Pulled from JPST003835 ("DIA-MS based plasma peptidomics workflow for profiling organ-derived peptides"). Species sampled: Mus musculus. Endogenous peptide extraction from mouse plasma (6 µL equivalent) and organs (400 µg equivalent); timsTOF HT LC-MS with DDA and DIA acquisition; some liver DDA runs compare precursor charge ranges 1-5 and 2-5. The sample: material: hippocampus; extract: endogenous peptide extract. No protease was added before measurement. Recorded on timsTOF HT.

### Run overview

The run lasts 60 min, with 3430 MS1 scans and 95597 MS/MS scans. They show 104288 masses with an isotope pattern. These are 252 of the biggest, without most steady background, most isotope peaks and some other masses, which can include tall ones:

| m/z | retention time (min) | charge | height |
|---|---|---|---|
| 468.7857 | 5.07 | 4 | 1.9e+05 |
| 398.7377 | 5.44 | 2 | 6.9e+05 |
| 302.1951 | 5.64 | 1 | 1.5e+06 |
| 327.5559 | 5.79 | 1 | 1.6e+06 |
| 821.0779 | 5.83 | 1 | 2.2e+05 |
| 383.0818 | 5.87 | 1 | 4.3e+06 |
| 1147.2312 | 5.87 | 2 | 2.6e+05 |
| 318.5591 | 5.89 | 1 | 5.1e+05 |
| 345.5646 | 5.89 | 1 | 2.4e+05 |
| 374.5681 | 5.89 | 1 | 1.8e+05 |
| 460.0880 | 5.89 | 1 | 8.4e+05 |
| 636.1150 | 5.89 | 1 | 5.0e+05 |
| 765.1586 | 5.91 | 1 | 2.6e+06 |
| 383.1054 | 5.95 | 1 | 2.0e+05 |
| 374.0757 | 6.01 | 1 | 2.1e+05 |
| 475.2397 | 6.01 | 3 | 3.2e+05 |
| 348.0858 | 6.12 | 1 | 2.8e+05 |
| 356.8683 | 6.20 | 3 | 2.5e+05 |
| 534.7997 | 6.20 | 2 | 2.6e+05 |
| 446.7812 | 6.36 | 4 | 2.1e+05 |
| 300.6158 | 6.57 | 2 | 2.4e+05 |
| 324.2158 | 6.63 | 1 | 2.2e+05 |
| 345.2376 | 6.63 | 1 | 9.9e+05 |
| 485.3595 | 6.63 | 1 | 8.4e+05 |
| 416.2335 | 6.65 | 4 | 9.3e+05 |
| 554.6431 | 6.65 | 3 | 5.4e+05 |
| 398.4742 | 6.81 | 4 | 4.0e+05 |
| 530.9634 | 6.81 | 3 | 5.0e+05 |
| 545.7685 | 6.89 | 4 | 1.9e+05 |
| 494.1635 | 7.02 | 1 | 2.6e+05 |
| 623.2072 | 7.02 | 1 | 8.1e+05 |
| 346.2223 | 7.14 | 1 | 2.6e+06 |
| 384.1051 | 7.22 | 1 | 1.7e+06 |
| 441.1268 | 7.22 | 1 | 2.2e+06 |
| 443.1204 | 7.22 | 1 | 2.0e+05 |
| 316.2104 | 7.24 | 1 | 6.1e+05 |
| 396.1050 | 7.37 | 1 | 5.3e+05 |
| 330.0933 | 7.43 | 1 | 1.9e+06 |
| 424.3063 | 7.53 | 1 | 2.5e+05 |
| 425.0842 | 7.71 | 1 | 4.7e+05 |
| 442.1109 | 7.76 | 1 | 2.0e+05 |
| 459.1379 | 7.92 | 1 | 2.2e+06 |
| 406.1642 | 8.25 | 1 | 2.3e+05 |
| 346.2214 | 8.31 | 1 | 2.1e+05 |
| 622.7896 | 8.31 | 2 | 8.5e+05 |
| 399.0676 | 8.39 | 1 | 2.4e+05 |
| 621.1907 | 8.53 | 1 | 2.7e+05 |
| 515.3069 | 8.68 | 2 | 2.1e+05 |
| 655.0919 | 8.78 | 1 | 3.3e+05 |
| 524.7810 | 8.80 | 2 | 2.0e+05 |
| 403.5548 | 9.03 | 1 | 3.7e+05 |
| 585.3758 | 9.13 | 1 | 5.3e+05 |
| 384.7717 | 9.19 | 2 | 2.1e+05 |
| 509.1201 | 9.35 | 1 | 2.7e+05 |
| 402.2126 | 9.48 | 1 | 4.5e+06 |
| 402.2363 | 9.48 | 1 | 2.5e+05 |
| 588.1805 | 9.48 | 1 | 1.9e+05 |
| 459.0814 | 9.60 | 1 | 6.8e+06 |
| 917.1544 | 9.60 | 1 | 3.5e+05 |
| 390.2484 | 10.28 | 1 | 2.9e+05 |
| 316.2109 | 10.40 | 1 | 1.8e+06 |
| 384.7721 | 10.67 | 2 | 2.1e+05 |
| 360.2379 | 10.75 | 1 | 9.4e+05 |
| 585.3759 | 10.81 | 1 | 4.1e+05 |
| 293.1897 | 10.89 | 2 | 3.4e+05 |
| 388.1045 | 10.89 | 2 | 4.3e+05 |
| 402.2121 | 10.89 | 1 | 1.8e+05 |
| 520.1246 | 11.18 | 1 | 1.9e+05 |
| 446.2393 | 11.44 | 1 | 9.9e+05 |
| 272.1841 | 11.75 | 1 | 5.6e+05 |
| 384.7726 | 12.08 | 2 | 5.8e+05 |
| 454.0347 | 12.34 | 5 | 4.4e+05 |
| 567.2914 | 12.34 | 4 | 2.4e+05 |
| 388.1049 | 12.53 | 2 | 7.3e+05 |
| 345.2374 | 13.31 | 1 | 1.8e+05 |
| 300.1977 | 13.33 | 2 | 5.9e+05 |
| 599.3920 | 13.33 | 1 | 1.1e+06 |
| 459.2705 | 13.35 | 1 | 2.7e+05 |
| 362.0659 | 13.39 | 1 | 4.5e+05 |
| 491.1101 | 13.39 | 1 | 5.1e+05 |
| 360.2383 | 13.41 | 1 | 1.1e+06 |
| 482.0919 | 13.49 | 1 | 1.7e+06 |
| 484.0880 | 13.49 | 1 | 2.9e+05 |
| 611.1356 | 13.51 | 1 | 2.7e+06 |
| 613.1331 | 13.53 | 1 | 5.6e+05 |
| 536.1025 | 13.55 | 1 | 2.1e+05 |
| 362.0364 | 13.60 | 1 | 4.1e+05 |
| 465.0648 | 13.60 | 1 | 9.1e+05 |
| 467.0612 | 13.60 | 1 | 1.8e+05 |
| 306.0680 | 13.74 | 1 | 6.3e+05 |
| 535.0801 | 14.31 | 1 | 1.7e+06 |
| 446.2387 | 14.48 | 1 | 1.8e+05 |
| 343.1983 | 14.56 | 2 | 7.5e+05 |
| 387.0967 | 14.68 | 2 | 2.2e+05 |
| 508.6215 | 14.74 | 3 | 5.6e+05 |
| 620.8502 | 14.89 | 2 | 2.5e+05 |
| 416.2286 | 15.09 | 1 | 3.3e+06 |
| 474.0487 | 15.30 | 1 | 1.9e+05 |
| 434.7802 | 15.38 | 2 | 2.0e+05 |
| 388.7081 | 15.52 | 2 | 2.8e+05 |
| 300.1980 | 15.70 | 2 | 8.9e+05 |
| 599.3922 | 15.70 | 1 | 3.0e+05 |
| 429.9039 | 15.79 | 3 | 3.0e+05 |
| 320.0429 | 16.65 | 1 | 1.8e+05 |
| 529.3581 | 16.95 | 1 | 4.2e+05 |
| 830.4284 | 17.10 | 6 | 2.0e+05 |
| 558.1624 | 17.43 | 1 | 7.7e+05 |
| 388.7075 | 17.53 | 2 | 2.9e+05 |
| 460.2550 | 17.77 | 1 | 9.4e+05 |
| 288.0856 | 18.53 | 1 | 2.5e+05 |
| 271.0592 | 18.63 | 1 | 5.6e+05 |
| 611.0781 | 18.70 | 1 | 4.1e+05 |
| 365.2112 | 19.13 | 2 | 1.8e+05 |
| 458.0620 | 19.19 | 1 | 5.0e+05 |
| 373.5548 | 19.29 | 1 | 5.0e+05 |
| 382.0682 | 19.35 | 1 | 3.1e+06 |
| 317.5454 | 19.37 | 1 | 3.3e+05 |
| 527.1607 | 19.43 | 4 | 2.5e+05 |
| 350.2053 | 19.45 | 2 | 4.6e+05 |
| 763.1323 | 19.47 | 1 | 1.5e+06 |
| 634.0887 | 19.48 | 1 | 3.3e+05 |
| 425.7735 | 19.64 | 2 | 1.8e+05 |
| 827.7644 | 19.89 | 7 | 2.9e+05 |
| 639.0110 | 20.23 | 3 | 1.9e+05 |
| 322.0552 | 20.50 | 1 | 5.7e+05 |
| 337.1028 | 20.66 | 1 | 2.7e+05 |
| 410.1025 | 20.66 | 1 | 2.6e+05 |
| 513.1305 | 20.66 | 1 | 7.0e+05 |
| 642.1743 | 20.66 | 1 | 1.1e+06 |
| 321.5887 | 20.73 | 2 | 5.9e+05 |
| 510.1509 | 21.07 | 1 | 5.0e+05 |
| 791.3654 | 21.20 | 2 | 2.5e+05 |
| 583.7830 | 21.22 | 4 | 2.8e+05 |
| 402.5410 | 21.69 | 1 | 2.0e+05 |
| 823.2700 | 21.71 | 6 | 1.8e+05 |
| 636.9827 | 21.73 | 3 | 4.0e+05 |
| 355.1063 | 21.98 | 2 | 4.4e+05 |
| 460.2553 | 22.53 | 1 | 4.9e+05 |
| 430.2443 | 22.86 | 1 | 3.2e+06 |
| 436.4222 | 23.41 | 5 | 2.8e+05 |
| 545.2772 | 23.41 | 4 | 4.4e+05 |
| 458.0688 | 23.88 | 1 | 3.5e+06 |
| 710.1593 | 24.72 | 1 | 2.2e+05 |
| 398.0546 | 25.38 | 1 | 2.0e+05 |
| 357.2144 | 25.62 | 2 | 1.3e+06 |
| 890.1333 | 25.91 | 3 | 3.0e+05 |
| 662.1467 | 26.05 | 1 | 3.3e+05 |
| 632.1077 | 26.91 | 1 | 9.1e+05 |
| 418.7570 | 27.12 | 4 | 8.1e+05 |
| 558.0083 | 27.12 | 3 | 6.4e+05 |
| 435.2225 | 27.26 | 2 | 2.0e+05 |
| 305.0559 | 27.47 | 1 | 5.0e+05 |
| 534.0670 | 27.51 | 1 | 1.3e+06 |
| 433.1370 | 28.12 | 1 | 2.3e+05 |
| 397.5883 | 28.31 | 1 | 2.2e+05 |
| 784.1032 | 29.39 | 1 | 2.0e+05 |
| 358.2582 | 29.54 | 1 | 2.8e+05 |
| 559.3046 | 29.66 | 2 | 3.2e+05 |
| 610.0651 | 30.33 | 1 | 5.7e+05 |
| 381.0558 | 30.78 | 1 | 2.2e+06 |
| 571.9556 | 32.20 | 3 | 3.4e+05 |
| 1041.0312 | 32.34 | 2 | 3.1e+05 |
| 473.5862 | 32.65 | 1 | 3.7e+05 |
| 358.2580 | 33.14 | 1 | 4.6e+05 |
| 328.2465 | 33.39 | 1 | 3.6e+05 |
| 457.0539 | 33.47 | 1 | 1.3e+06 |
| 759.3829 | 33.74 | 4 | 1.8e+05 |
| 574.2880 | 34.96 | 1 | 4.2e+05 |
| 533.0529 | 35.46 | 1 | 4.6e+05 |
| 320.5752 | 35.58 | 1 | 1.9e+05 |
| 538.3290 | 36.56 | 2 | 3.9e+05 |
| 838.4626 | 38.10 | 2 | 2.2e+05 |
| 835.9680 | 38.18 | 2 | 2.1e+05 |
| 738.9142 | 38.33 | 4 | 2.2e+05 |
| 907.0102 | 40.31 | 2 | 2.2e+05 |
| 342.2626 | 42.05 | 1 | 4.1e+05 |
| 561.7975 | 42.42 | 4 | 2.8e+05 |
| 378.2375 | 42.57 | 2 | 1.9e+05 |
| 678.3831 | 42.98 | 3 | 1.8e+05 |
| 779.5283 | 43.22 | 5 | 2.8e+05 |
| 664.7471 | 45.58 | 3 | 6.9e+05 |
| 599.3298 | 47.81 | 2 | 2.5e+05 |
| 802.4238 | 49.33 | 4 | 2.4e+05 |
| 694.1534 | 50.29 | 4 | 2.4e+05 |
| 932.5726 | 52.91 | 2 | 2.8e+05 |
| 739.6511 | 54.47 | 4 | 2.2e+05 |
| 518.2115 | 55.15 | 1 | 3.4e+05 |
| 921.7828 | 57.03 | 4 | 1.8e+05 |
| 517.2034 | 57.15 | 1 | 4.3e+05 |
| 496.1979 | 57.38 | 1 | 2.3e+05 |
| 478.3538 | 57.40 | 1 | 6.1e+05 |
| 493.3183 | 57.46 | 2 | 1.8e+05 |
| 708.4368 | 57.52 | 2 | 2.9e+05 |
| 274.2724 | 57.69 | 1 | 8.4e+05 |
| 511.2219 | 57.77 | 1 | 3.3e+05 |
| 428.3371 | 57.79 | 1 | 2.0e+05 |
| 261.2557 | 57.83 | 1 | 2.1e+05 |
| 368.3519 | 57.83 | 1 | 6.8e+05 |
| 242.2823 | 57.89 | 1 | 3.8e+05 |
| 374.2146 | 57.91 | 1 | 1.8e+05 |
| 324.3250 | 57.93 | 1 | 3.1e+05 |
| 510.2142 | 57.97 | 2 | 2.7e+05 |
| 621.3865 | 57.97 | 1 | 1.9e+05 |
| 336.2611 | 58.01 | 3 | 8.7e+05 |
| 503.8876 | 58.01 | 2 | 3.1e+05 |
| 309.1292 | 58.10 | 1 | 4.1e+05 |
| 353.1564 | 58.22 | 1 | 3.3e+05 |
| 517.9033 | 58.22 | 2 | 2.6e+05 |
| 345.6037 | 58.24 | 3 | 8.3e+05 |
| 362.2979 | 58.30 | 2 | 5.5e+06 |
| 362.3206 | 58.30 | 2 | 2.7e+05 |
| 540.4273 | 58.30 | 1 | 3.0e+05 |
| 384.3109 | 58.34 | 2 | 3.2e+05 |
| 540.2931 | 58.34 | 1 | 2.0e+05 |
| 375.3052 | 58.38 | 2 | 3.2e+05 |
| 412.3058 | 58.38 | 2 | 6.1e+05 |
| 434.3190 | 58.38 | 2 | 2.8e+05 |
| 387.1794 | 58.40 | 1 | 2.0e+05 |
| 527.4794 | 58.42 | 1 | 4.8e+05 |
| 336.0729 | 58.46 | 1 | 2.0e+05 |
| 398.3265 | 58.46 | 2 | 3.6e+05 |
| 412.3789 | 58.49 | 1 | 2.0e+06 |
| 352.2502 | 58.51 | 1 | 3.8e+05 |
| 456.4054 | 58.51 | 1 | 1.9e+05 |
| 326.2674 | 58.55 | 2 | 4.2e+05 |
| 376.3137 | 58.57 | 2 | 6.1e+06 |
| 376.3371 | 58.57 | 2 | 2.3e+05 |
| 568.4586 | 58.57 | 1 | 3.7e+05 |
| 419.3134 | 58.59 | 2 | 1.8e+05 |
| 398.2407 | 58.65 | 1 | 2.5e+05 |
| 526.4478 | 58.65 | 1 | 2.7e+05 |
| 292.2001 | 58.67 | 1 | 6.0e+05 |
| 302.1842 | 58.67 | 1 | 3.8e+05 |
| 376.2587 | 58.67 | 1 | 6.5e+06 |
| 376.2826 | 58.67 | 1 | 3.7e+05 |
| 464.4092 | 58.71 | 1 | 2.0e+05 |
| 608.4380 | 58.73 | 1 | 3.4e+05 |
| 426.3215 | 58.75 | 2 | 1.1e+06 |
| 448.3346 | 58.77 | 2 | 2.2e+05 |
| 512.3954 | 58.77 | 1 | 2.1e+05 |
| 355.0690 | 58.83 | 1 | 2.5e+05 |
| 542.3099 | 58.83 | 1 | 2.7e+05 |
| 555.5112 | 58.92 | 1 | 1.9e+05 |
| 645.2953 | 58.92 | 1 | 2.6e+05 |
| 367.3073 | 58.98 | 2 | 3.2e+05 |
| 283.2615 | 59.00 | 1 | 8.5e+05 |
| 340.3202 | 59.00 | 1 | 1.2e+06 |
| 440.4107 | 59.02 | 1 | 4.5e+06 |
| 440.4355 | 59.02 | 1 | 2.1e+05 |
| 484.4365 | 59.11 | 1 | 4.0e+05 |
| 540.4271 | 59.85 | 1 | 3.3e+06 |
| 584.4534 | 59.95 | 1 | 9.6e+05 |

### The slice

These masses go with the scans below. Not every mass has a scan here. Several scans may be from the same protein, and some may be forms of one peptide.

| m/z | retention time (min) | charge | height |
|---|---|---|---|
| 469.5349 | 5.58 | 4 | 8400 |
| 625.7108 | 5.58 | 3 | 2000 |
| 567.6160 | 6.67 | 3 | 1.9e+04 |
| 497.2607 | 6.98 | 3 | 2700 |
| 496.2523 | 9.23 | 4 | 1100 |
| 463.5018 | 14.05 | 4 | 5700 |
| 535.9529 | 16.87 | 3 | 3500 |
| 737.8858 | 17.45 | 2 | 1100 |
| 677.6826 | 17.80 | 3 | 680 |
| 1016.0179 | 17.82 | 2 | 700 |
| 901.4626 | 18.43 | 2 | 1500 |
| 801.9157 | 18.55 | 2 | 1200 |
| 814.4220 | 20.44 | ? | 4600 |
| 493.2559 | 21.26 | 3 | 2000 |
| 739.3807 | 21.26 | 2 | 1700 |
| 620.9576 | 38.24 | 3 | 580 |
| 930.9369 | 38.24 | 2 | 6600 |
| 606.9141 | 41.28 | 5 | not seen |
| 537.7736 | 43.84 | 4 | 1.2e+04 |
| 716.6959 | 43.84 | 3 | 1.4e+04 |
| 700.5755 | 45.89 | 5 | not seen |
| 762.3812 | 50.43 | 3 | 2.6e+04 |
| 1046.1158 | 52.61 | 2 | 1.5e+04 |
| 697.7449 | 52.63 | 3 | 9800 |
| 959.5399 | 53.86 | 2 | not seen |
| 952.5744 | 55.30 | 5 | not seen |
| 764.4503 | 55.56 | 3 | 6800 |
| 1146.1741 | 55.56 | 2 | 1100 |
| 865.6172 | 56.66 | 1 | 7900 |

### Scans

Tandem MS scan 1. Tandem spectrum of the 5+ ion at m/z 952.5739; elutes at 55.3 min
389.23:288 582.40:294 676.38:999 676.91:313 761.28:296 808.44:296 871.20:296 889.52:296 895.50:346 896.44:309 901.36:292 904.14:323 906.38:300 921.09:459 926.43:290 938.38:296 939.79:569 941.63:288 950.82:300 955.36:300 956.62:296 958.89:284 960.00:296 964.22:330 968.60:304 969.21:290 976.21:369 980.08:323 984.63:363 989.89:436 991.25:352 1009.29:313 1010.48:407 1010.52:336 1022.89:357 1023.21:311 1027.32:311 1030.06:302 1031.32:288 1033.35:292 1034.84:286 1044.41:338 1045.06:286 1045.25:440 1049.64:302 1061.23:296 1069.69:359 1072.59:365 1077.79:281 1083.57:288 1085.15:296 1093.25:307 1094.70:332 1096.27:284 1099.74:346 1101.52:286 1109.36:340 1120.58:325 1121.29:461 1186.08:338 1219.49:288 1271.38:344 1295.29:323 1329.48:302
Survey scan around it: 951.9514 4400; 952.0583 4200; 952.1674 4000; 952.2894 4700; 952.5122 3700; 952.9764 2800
Annotation: no assignments
Proposed sequence: no reliable match

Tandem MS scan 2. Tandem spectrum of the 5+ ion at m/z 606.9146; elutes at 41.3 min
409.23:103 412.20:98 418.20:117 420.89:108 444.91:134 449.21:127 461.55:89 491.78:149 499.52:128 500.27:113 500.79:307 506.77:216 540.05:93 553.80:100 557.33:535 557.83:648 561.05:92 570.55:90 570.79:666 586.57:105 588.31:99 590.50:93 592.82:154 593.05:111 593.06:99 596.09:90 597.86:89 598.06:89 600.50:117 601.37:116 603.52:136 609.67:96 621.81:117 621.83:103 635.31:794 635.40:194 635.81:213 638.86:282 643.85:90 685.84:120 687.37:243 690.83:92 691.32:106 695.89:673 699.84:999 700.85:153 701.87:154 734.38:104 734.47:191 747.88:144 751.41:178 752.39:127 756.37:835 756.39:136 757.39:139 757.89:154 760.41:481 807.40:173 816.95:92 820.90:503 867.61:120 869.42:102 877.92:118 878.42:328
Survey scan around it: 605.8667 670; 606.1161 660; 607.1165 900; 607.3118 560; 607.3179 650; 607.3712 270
Annotation: 409.23: y3 +HRP, 635.40: y5 +LL, 734.47: y6 +V, 500.79: y8^2 +EH, 557.33: y9^2 +I, 638.86: y10^2 +Y, 695.89: y11^2 +N, 760.41: y12^2 +E, 816.95: y13^2 +L, 506.77: b8^2, 570.79: b9^2 +Q, 635.31: b10^2 +E, 699.84: b11^2 +E, 756.37: b12^2 +L, 820.90: b13^2 +E, 877.92: b14^2 +N, 491.78: y8-H2O^2, 687.37: y11-NH3^2, 690.83: b11-H2O^2, 691.32: b11-NH3^2, 869.42: b14-NH3^2, 557.83: y9^2 iso1
Proposed sequence: AEERRLQEQEELENYIEHVLLHRP (prob. 99%)
Source protein: Neurosecretory protein VGF (Vgf, Q0VGU4)

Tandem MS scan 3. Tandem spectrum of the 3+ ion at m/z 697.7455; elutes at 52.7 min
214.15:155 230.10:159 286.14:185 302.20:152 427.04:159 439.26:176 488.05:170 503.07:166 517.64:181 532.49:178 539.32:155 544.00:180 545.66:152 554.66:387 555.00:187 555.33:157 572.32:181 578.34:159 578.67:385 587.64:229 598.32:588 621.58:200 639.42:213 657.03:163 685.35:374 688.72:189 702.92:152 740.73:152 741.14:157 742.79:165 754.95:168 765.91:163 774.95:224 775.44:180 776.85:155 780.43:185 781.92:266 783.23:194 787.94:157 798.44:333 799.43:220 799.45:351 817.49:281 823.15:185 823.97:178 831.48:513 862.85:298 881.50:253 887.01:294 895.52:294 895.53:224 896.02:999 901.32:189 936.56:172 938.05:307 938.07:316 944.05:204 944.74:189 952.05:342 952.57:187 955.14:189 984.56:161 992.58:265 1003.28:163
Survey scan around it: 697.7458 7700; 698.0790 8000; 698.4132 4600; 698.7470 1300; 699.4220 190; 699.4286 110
Annotation: 302.20: y3 +LIG, 598.32: b5, 685.35: b6 +S, 798.44: b7 +L, 774.95: b15^2, 831.48: b16^2 +I, 895.52: b18^2 +AG, 952.05: b19^2 +L, 780.43: b7-H2O, 887.01: b18-NH3^2
Proposed sequence: [Acetyl]-ADKQISLPAKLINGGIAGLIG (prob. 90%)
Source protein: Mitochondrial glutamate carrier 1 (Slc25a22, Q9D6M3)

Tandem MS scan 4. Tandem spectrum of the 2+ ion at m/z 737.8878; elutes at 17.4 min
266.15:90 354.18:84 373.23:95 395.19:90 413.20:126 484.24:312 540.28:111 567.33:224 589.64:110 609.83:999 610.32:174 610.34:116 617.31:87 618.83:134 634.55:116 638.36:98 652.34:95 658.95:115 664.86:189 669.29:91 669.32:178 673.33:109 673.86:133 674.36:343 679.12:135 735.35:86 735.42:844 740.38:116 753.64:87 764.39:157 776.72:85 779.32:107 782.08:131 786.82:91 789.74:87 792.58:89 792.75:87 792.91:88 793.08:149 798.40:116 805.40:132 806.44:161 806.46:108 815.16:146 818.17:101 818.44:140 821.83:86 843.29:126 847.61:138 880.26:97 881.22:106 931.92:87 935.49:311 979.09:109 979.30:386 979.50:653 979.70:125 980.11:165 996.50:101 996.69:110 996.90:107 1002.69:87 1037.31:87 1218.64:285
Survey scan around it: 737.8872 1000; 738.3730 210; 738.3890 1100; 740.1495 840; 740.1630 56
Annotation: 567.33: y5, 638.36: y6 +A, 735.42: y7 +P, 806.44: y8 +A, 935.49: y9 +E, 1218.64: y12 +PSV, 609.83: y12^2, 673.86: y13^2 +Q, 354.18: b4, 540.28: b6 +SV, 669.32: b7 +E, 664.86: y13-H2O^2, 266.15: PAP internal, 413.20: PSVE internal, 484.24: PSVEA internal
Proposed sequence: GAQPSVEAPAPPRPT (prob. 99%)
Source protein: Mitochondrial glutamate carrier 1 (Slc25a22, Q9D6M3)

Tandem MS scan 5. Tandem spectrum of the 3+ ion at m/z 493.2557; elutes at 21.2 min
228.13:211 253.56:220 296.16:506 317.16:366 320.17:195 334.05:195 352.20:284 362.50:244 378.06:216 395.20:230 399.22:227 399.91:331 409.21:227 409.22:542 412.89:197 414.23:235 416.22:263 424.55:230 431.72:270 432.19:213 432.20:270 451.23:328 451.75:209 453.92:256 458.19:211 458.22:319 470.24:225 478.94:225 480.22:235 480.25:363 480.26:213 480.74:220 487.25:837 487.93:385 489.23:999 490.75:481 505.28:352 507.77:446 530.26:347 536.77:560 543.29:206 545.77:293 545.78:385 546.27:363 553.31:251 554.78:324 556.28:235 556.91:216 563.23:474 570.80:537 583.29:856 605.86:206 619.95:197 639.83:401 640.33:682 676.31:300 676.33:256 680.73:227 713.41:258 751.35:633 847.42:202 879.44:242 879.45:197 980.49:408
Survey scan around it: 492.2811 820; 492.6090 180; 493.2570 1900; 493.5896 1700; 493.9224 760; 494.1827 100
Annotation: 320.17: y3 +MLG, 505.28: y5 +GK, 751.35: y7 +DM, 879.45: y8 +K, 980.49: y9 +T, 490.75: y9^2, 554.78: y11^2 +GA, 583.29: y12^2 +G, 639.83: y13^2 +L, 487.25: b10^2, 431.72: y8-NH3^2, 545.77: y11-H2O^2, 546.27: y11-NH3^2, 296.16: b3-NH3, 352.20: b4-H2O, 409.22: b5-H2O, 480.26: b6-H2O, 570.80: b12-H2O^2, 317.16: MGK internal, 432.19: KDMG internal
Proposed sequence: QALGGATKDMGKMLG (prob. 99%)
Source protein: Complexin-1 (Cplx1, P63040) (or a close relative)

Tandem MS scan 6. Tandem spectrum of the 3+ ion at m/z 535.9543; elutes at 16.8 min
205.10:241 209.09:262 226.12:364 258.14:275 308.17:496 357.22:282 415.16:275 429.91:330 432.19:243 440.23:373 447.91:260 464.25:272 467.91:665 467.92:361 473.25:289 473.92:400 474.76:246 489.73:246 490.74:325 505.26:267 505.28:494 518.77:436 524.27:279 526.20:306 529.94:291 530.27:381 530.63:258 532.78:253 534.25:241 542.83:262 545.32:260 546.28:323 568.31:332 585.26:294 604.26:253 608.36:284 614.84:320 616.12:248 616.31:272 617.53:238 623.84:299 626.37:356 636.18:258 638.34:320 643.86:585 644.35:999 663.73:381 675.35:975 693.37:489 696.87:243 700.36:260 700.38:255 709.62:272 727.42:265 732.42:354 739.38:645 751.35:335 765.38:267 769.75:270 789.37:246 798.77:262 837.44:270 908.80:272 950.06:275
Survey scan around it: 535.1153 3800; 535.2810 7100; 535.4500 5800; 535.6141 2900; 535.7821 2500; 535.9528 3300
Compared with scan 5, this peptide measures about 128.10 Da heavier. Recurring here: scan 5's y5, y7 and y9^2.
Annotation: 505.28: y5, 751.35: y7 +DM, 440.23: y8^2 +K, 490.74: y9^2 +T, 675.35: y14^2, 739.38: y15^2 +Q, 626.37: b7, 727.42: b8 +T, 643.86: b13^2, 546.28: y11-NH3^2, 608.36: b7-H2O, 700.36: b14-H2O^2, 529.94: p-H2O^3, 530.27: p-NH3^3
Proposed sequence: KQALGGATKDMGKMLG (prob. 90%)
Source protein: Complexin-1 (Cplx1, P63040) (or a close relative)

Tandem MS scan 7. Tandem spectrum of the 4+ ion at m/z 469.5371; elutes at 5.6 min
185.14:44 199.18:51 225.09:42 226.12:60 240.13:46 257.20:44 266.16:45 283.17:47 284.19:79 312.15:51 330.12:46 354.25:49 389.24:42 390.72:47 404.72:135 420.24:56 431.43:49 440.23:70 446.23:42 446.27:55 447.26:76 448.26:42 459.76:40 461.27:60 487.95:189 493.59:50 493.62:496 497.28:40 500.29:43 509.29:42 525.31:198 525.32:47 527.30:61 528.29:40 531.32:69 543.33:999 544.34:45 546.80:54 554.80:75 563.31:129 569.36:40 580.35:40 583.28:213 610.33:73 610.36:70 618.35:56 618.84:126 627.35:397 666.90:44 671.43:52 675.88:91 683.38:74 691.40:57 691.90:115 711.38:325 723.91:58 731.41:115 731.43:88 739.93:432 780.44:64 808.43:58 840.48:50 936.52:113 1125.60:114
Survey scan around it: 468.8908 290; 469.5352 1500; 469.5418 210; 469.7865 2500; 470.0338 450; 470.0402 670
Annotation: 389.24: y3 +KNK, 446.27: y4 +G, 543.33: y5 +P, 671.43: y6 +K, 448.26: y8^2 +SH, 1125.60: y10 +TE, 563.31: y10^2, 627.35: y11^2 +K, 691.40: y12^2 +K, 461.27: y12^3, 739.93: y13^2 +P, 493.62: y13^3, 531.32: y14^3 +L, 284.19: b3 +AVL, 666.90: b12^2, 554.80: y10-NH3^2, 618.35: y11-H2O^2, 618.84: y11-NH3^2, 731.41: y13-NH3^2, 525.32: b10-H2O^2, 257.20: KK internal, 354.25: PKK internal, 446.23: KTES internal
Proposed sequence: AVLLPKKTESHKPGKNK (prob. 99%)
Source protein: Histone H2A type 2-B (H2ac21, Q64522)

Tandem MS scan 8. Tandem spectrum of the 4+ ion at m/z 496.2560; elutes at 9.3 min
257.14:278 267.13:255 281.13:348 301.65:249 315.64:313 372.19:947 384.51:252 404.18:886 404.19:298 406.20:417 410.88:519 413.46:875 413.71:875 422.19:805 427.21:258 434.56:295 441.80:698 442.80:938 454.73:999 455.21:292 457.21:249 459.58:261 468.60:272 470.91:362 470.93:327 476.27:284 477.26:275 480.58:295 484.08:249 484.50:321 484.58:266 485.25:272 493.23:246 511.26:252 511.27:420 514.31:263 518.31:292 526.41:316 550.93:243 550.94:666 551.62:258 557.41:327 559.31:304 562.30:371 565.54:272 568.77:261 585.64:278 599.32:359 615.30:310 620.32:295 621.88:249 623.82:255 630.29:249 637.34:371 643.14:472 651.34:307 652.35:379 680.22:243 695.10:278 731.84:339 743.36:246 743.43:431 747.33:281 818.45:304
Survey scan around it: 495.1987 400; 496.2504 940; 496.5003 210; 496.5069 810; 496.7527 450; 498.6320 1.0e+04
Annotation: 620.32: y11^2, 422.19: b3 +HFH, 630.29: b5 +HA, 315.64: b5^2, 743.36: b6 +L, 372.19: b6^2, 651.34: b11^2, 434.56: b11^3, 550.94: b14^3 +HPD, 404.18: b3-H2O, 257.14: a2, 455.21: PDLE internal, 493.23: FHHA internal, 559.31: PPARH internal
Proposed sequence: HFHHALPPARHHPDLEA (prob. 90%)
Source protein: Neurosecretory protein VGF (Vgf, Q0VGU4)

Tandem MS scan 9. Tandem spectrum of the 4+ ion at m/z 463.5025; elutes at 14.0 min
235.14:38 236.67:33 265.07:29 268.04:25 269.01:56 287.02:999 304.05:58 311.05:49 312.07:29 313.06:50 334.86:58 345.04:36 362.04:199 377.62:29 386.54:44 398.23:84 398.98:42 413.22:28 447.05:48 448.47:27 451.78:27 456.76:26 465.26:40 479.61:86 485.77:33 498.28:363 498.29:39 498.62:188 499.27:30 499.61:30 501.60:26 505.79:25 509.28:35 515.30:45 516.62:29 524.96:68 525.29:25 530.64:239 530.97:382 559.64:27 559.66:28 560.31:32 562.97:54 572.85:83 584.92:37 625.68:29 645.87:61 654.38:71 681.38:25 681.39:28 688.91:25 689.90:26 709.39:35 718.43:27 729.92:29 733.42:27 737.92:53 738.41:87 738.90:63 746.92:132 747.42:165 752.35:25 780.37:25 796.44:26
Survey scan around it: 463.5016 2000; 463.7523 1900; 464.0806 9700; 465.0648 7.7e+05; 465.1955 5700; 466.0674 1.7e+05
Annotation: no assignments
Proposed sequence: not identified

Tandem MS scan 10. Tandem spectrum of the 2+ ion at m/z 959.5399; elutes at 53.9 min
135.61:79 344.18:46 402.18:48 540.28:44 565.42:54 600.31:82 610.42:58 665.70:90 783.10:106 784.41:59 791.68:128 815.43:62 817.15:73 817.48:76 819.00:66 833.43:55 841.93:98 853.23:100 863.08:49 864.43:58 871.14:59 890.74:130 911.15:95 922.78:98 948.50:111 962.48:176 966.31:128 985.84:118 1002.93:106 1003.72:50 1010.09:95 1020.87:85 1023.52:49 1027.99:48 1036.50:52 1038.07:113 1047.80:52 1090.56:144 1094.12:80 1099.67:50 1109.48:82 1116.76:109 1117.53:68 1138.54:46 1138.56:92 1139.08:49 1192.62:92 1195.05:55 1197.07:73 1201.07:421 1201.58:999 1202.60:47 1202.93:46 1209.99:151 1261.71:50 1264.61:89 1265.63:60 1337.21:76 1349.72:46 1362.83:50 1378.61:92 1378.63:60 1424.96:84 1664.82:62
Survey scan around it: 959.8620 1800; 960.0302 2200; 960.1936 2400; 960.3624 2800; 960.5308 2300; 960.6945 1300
Annotation: no assignments
Proposed sequence: unidentified

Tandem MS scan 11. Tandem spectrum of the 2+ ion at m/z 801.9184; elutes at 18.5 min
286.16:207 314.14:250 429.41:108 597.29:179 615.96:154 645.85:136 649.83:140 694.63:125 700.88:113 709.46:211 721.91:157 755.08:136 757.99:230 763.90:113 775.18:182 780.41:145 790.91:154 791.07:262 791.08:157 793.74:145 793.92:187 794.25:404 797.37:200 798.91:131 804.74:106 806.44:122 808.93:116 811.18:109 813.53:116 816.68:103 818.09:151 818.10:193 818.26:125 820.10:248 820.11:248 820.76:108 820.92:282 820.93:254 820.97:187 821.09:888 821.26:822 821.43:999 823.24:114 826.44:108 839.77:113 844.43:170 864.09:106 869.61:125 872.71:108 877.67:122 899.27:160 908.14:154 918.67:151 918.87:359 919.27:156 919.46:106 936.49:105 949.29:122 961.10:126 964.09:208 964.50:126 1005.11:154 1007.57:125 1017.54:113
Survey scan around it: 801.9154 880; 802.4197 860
Annotation: 806.44: y8, 314.14: b4, 597.29: b7 +PSV, 797.37: b9 +EA, 649.83: b14-NH3^2
Proposed sequence: GGAQPSVEAPAPPRPTA (prob. 60%)
Source protein: Mitochondrial glutamate carrier 1 (Slc25a22, Q9D6M3), if the peptide is right

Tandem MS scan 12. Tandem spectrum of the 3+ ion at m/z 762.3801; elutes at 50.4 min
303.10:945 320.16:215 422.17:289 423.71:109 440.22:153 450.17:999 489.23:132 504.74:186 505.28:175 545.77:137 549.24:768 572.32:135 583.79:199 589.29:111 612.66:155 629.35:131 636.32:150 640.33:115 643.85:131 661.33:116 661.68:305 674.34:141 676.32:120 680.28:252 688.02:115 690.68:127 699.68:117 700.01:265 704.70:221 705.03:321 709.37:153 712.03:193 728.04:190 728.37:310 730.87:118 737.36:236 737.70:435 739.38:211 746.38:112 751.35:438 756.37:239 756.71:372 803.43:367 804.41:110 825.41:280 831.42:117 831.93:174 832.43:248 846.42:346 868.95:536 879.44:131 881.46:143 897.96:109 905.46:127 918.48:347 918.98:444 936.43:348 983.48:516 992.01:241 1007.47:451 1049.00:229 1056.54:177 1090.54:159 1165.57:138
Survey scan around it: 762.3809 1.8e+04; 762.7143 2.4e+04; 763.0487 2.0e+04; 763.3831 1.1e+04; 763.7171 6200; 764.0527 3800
Against scan 6, this peptide measures about 679.28 Da heavier. Recurring here: that scan's y5, y7, y8^2 and y15^2. Moved by the same mass, divided by the ion's charge: scan 6's b13^2 to 983.48 (b18^2 here).
Annotation: 320.16: y3 +MLG, 505.28: y5 +GK, 636.32: y6 +M, 751.35: y7 +D, 879.44: y8 +K, 440.22: y8^2, 1165.57: y12, 739.38: y15^2 +QAL, 803.43: y16^2 +K, 868.95: y17^2 +M, 918.48: y18^2 +V, 612.66: y18^3, 992.01: y19^2 +F, 661.68: y19^3, 1056.54: y20^2 +E, 704.70: y20^3, 303.10: b2 +[Acetyl]-ME, 450.17: b3 +F, 549.24: b4 +V, 680.28: b5 +M, 936.43: b7 +KQ, 1007.47: b8 +A, 589.29: b10^2 +LG, 825.41: b15^2, 983.48: b18^2 +MGK, 1049.00: b19^2 +M, 1090.54: y11-H2O, 545.77: y11-H2O^2, 730.87: y15-NH3^2, 422.17: a3, 756.37: p-H2O^3, 756.71: p-NH3^3, 705.03: y20^3 iso1, 918.98: y18^2 iso1
Proposed sequence: [Acetyl]-MEFVMKQALGGATKDMGKMLG (prob. 99%)
Source protein: Complexin-1 (Cplx1, P63040)

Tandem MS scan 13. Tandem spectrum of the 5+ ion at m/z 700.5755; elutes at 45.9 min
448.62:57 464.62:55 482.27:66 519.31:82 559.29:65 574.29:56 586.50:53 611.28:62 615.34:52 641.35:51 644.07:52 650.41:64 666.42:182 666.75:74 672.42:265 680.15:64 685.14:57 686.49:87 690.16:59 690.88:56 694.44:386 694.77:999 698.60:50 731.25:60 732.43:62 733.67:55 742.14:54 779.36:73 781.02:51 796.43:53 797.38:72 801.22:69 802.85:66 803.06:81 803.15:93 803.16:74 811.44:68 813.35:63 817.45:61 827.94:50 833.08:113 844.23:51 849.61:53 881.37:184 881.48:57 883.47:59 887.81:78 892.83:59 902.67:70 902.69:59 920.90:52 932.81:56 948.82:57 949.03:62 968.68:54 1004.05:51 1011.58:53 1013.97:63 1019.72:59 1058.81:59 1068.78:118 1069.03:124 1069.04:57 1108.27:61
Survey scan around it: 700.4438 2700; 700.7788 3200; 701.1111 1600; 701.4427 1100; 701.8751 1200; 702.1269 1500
Annotation: no assignments
Proposed sequence: no reliable match

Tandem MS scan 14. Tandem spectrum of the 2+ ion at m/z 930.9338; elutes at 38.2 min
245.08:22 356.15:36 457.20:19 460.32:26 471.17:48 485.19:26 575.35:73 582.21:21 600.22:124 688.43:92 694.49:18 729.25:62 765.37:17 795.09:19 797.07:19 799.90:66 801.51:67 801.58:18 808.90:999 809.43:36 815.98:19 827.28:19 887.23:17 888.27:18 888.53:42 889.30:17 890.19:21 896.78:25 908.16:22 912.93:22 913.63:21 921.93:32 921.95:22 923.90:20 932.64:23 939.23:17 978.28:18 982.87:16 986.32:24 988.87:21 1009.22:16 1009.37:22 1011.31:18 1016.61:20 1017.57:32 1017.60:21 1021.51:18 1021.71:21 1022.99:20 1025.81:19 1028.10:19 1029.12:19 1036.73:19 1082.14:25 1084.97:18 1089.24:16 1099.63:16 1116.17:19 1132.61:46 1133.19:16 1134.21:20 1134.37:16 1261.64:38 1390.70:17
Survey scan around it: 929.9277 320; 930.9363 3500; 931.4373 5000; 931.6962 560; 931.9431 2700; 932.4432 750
Annotation: 460.32: y4, 575.35: y5 +D, 688.43: y6 +L, 801.51: y7 +I, 888.53: y8 +S, 1017.57: y9 +E, 1132.61: y10 +D, 1261.64: y11 +E, 1390.70: y12 +E, 808.90: y14^2 +PE, 245.08: b2 +DE, 471.17: b4 +PE, 600.22: b5 +E, 729.25: b6 +E, 799.90: y14-H2O^2, 582.21: b5-H2O, 921.93: p-H2O^2, 356.15: EPE internal, 485.19: EPEE internal
Proposed sequence: DEPEEEDESILDTVIK (prob. 99%)
Source protein: Complexin-1 (Cplx1, P63040)

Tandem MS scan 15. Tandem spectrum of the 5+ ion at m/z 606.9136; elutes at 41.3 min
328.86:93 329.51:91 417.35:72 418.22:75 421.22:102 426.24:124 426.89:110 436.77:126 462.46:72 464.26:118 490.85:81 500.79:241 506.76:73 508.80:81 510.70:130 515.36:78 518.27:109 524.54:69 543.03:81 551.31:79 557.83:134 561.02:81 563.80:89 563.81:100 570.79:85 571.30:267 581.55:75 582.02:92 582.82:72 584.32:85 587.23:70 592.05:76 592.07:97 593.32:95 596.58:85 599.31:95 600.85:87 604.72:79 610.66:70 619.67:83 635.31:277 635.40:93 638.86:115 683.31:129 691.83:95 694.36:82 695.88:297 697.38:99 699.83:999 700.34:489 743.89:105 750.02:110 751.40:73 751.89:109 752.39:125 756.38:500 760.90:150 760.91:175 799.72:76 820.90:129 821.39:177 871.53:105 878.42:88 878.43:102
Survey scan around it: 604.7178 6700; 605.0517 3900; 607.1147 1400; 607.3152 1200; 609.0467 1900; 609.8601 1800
The same precursor as scan 2 and at about the same time. Shared peaks include that scan's b10^2, b11^2, b12^2, b13^2, y5, y8^2, y10^2 and y11^2.
Annotation: 635.40: y5, 871.53: y7 +HV, 500.79: y8^2 +E, 638.86: y10^2 +YI, 426.24: y10^3, 695.88: y11^2 +N, 464.26: y11^3, 506.76: b8^2, 570.79: b9^2 +Q, 635.31: b10^2 +E, 699.83: b11^2 +E, 756.38: b12^2 +L, 820.90: b13^2 +E, 751.40: y12-H2O^2, 751.89: y12-NH3^2, 571.30: EERR internal, 752.39: y12-NH3^2 iso1
Proposed sequence: AEERRLQEQEELENYIEHVLLHRP (prob. 90%)
Source protein: Neurosecretory protein VGF (Vgf, Q0VGU4)

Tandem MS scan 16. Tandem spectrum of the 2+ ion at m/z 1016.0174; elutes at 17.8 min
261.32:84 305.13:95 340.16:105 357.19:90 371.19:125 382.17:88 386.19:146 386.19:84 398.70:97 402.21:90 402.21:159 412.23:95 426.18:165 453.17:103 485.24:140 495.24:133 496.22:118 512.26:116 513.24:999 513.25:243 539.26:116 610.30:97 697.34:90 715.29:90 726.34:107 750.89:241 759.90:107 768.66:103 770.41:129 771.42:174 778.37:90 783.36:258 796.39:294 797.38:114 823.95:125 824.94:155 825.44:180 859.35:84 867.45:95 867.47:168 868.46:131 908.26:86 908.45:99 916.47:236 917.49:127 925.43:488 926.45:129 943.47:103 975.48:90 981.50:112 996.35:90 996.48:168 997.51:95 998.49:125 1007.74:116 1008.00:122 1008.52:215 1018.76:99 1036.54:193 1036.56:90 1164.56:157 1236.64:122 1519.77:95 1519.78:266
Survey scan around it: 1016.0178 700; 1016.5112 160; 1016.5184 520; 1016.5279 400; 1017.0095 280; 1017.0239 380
Annotation: 770.41: y7, 867.47: y8 +P, 759.90: y15^2, 916.47: y19^2, 513.24: b6, 610.30: b7 +P, 697.34: b8 +S, 796.39: b9 +V, 925.43: b10 +E, 996.48: b11 +A, 1164.56: b13 +PA, 402.21: y4-H2O, 750.89: y15-H2O^2, 495.24: b6-H2O, 496.22: b6-NH3, 778.37: b9-H2O
Proposed sequence: AQGGAQPSVEAPAPPRPTATQ (prob. 90%)
Source protein: Mitochondrial glutamate carrier 1 (Slc25a22, Q9D6M3)

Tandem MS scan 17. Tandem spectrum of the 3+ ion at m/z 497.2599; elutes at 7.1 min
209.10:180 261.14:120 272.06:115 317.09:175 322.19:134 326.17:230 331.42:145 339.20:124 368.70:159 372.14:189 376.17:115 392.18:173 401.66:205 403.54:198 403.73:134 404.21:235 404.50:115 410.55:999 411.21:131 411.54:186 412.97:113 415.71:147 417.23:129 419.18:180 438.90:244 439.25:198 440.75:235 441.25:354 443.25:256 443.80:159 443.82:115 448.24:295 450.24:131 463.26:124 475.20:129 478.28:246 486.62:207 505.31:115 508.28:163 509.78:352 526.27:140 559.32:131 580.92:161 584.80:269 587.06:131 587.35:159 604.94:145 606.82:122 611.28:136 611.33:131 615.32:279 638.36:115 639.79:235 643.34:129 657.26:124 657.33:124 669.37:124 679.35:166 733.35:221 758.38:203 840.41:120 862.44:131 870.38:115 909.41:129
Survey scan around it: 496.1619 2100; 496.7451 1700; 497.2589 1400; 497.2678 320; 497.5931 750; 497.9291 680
Annotation: 261.14: y2 +LE, 376.17: y3 +D, 584.80: y10^2, 209.10: b2 +HA, 322.19: b3 +L, 440.75: b8^2, 615.32: b11^2 +HPD
Proposed sequence: HALPPARHHPDLE (prob. 90%)
Source protein: Neurosecretory protein VGF (Vgf, Q0VGU4)

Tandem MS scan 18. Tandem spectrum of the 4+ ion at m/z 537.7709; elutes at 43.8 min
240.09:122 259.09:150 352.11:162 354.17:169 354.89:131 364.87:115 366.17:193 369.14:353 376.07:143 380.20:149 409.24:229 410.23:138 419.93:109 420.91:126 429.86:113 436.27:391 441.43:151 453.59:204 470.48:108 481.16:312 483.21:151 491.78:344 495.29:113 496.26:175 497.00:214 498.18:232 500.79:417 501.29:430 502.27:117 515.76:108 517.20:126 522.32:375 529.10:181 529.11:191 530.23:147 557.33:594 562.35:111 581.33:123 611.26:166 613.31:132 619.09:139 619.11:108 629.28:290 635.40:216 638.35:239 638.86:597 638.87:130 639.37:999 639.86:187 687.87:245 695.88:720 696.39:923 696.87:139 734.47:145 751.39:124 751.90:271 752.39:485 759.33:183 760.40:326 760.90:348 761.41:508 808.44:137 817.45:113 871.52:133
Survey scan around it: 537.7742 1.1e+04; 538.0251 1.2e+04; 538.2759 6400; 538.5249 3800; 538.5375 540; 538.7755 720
Compared with scan 15, the neutral mass is about 882.48 Da lighter. Shared peaks include that scan's y5, y7, y8^2, y10^2 and y11^2.
Annotation: 409.24: y3 +HRP, 522.32: y4 +L, 635.40: y5 +L, 734.47: y6 +V, 871.52: y7 +H, 436.27: y7^2, 500.79: y8^2 +E, 557.33: y9^2 +I, 638.86: y10^2 +Y, 695.88: y11^2 +N, 760.40: y12^2 +E, 629.28: b5, 491.78: y8-H2O^2, 751.39: y12-H2O^2, 751.90: y12-NH3^2, 808.44: y13-NH3^2, 240.09: b2-H2O, 369.14: b3-H2O, 498.18: b4-H2O, 611.26: b5-H2O, 501.29: y8^2 iso1, 696.39: y11^2 iso1, 752.39: y12-NH3^2 iso1, 760.90: y12^2 iso1
Proposed sequence: EQEELENYIEHVLLHRP (prob. 99%)
Source protein: Neurosecretory protein VGF (Vgf, Q0VGU4)

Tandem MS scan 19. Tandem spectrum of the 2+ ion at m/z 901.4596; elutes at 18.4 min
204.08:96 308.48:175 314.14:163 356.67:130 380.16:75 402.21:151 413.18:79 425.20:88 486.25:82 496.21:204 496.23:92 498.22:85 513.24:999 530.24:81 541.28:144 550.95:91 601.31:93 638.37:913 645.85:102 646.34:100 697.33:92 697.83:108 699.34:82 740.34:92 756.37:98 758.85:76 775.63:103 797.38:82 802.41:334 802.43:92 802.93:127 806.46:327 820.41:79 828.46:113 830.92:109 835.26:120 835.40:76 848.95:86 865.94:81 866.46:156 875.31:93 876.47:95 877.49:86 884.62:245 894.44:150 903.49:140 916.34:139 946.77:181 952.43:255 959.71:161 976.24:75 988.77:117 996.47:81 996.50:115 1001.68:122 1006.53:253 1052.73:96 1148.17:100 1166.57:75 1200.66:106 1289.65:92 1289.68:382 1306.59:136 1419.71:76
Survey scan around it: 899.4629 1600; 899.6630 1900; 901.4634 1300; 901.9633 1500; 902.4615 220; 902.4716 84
Relative to scan 16, this peptide measures about 229.12 Da lighter. Shared peaks include that scan's b6, b8 and b11. Moved by the same mass: that scan's y8 to 638.37 (y6 here).
Annotation: 638.37: y6, 806.46: y8 +PA, 877.49: y9 +A, 1006.53: y10 +E, 1289.68: y13 +PSV, 865.94: y18^2, 314.14: b4, 513.24: b6 +AQ, 697.33: b8 +PS, 996.47: b11 +VEA, 496.21: b6-NH3
Proposed sequence: AQGGAQPSVEAPAPPRPTA (prob. 90%)
Source protein: Mitochondrial glutamate carrier 1 (Slc25a22, Q9D6M3)

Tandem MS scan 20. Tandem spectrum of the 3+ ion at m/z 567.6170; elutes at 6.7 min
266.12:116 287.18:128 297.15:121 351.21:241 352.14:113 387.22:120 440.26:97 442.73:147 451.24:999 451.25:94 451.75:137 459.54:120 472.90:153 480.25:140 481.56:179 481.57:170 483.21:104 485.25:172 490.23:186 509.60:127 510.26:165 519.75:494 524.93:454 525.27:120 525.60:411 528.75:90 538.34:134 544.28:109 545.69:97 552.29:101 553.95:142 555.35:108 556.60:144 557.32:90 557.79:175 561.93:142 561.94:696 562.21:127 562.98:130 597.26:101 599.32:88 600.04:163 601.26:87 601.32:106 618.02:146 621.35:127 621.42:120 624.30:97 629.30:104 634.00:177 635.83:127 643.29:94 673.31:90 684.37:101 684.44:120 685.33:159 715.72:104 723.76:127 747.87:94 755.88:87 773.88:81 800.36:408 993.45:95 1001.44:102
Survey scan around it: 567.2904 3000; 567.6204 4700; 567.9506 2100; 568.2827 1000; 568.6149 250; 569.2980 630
Annotation: 351.21: y5^2, 451.24: y7^2 +AE, 544.28: y9^2 +AD, 673.31: y11^2 +EE, 485.25: b4, 685.33: b6 +EA, 800.36: b7 +D, 643.29: b11^2, 684.37: y5-NH3, 442.73: y7-NH3^2, 597.26: b5-NH3, 561.94: p-NH3^3
Proposed sequence: RAQEEADAEERRLQ (prob. 99%)
Source protein: Neurosecretory protein VGF (Vgf, Q0VGU4)

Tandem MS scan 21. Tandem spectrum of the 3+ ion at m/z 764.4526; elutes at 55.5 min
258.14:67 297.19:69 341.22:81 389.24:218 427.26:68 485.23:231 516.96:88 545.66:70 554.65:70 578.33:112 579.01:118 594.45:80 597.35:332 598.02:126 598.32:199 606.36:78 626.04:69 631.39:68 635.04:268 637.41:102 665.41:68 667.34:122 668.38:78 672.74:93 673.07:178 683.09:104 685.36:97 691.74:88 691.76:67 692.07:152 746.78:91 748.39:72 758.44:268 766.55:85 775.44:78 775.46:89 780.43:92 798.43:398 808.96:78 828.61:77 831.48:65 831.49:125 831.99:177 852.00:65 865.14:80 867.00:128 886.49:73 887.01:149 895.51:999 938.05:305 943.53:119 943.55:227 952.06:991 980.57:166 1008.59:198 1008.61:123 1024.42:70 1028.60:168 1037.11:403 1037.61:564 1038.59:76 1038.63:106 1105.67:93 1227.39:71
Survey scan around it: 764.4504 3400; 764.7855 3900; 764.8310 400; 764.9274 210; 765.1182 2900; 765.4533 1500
Relative to scan 3, this peptide measures about 200.12 Da heavier. Shared peaks include scan 3's b5, b6, b7, b16^2, b18^2 and b19^2.
Annotation: 389.24: y4, 485.23: b4, 598.32: b5 +I, 685.36: b6 +S, 798.43: b7 +L, 831.49: b16^2, 867.00: b17^2 +A, 895.51: b18^2 +G, 952.06: b19^2 +L, 1008.59: b20^2 +I, 1037.11: b21^2 +G, 258.14: y3-H2O, 667.34: b6-H2O, 780.43: b7-H2O, 887.01: b18-NH3^2, 943.53: b19-NH3^2, 1028.60: b21-NH3^2, 758.44: p-H2O^3, 341.22: LIN internal, 831.99: b16^2 iso1, 1037.61: b21^2 iso1
Proposed sequence: [Acetyl]-ADKQISLPAKLINGGIAGLIGVT (prob. 90%)
Source protein: Mitochondrial glutamate carrier 1 (Slc25a22, Q9D6M3)

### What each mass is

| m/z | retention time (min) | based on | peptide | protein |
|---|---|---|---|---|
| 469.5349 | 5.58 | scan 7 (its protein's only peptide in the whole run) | AVLLPKKTESHKPGKNK | H2ac21 (rests on one peptide) |
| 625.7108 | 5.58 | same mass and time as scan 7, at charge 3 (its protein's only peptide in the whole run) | AVLLPKKTESHKPGKNK | H2ac21 (rests on one peptide) |
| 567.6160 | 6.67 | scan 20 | RAQEEADAEERRLQ | Vgf |
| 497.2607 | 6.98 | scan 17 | HALPPARHHPDLE | Vgf |
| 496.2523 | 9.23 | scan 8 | HFHHALPPARHHPDLEA | Vgf |
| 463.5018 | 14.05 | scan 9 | unknown | - |
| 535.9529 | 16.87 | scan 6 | KQALGGATKDMGKMLG | Cplx1 (or a close relative) |
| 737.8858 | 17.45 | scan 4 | GAQPSVEAPAPPRPT | Slc25a22 |
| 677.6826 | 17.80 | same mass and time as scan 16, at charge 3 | AQGGAQPSVEAPAPPRPTATQ | Slc25a22 |
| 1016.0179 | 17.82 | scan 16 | AQGGAQPSVEAPAPPRPTATQ | Slc25a22 |
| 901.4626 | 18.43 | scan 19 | AQGGAQPSVEAPAPPRPTA | Slc25a22 |
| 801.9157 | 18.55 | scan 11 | GGAQPSVEAPAPPRPTA (uncertain) | Slc25a22, if the peptide is right |
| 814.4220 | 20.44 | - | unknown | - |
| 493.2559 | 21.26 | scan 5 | QALGGATKDMGKMLG | Cplx1 (or a close relative) |
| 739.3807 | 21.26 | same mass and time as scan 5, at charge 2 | QALGGATKDMGKMLG | Cplx1 (or a close relative) |
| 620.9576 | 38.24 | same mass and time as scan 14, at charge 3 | DEPEEEDESILDTVIK | Cplx1 |
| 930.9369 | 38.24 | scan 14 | DEPEEEDESILDTVIK | Cplx1 |
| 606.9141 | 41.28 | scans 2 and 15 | AEERRLQEQEELENYIEHVLLHRP | Vgf |
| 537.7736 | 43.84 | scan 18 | EQEELENYIEHVLLHRP | Vgf |
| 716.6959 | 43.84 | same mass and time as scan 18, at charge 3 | EQEELENYIEHVLLHRP | Vgf |
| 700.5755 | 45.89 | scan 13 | unknown | - |
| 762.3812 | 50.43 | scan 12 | [Acetyl]-MEFVMKQALGGATKDMGKMLG | Cplx1 |
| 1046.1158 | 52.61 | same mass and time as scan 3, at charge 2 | [Acetyl]-ADKQISLPAKLINGGIAGLIG | Slc25a22 |
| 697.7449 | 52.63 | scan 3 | [Acetyl]-ADKQISLPAKLINGGIAGLIG | Slc25a22 |
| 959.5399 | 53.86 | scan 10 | unknown | - |
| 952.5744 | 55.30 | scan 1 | unknown | - |
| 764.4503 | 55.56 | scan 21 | [Acetyl]-ADKQISLPAKLINGGIAGLIGVT | Slc25a22 |
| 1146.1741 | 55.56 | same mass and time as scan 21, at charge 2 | [Acetyl]-ADKQISLPAKLINGGIAGLIGVT | Slc25a22 |
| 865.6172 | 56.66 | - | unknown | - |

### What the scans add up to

- Scans 2, 8, 15, 17, 18 and 20: 5 peptides of Neurosecretory protein VGF (Vgf, Q0VGU4). These scans cover residues 567-583 and 587-617 of its 617 residues.
- Scans 3, 4, 16, 19 and 21: 5 peptides of Mitochondrial glutamate carrier 1 (Slc25a22, Q9D6M3). These scans cover residues 2-24 and 152-172 of its 323 residues. Scan 11 may belong here too.
- Scans 5, 6, 12 and 14: 4 peptides of Complexin-1 (Cplx1, P63040). These scans cover residues 1-21 and 107-122 of its 134 residues. 2 of the peptides could also come from a close relative.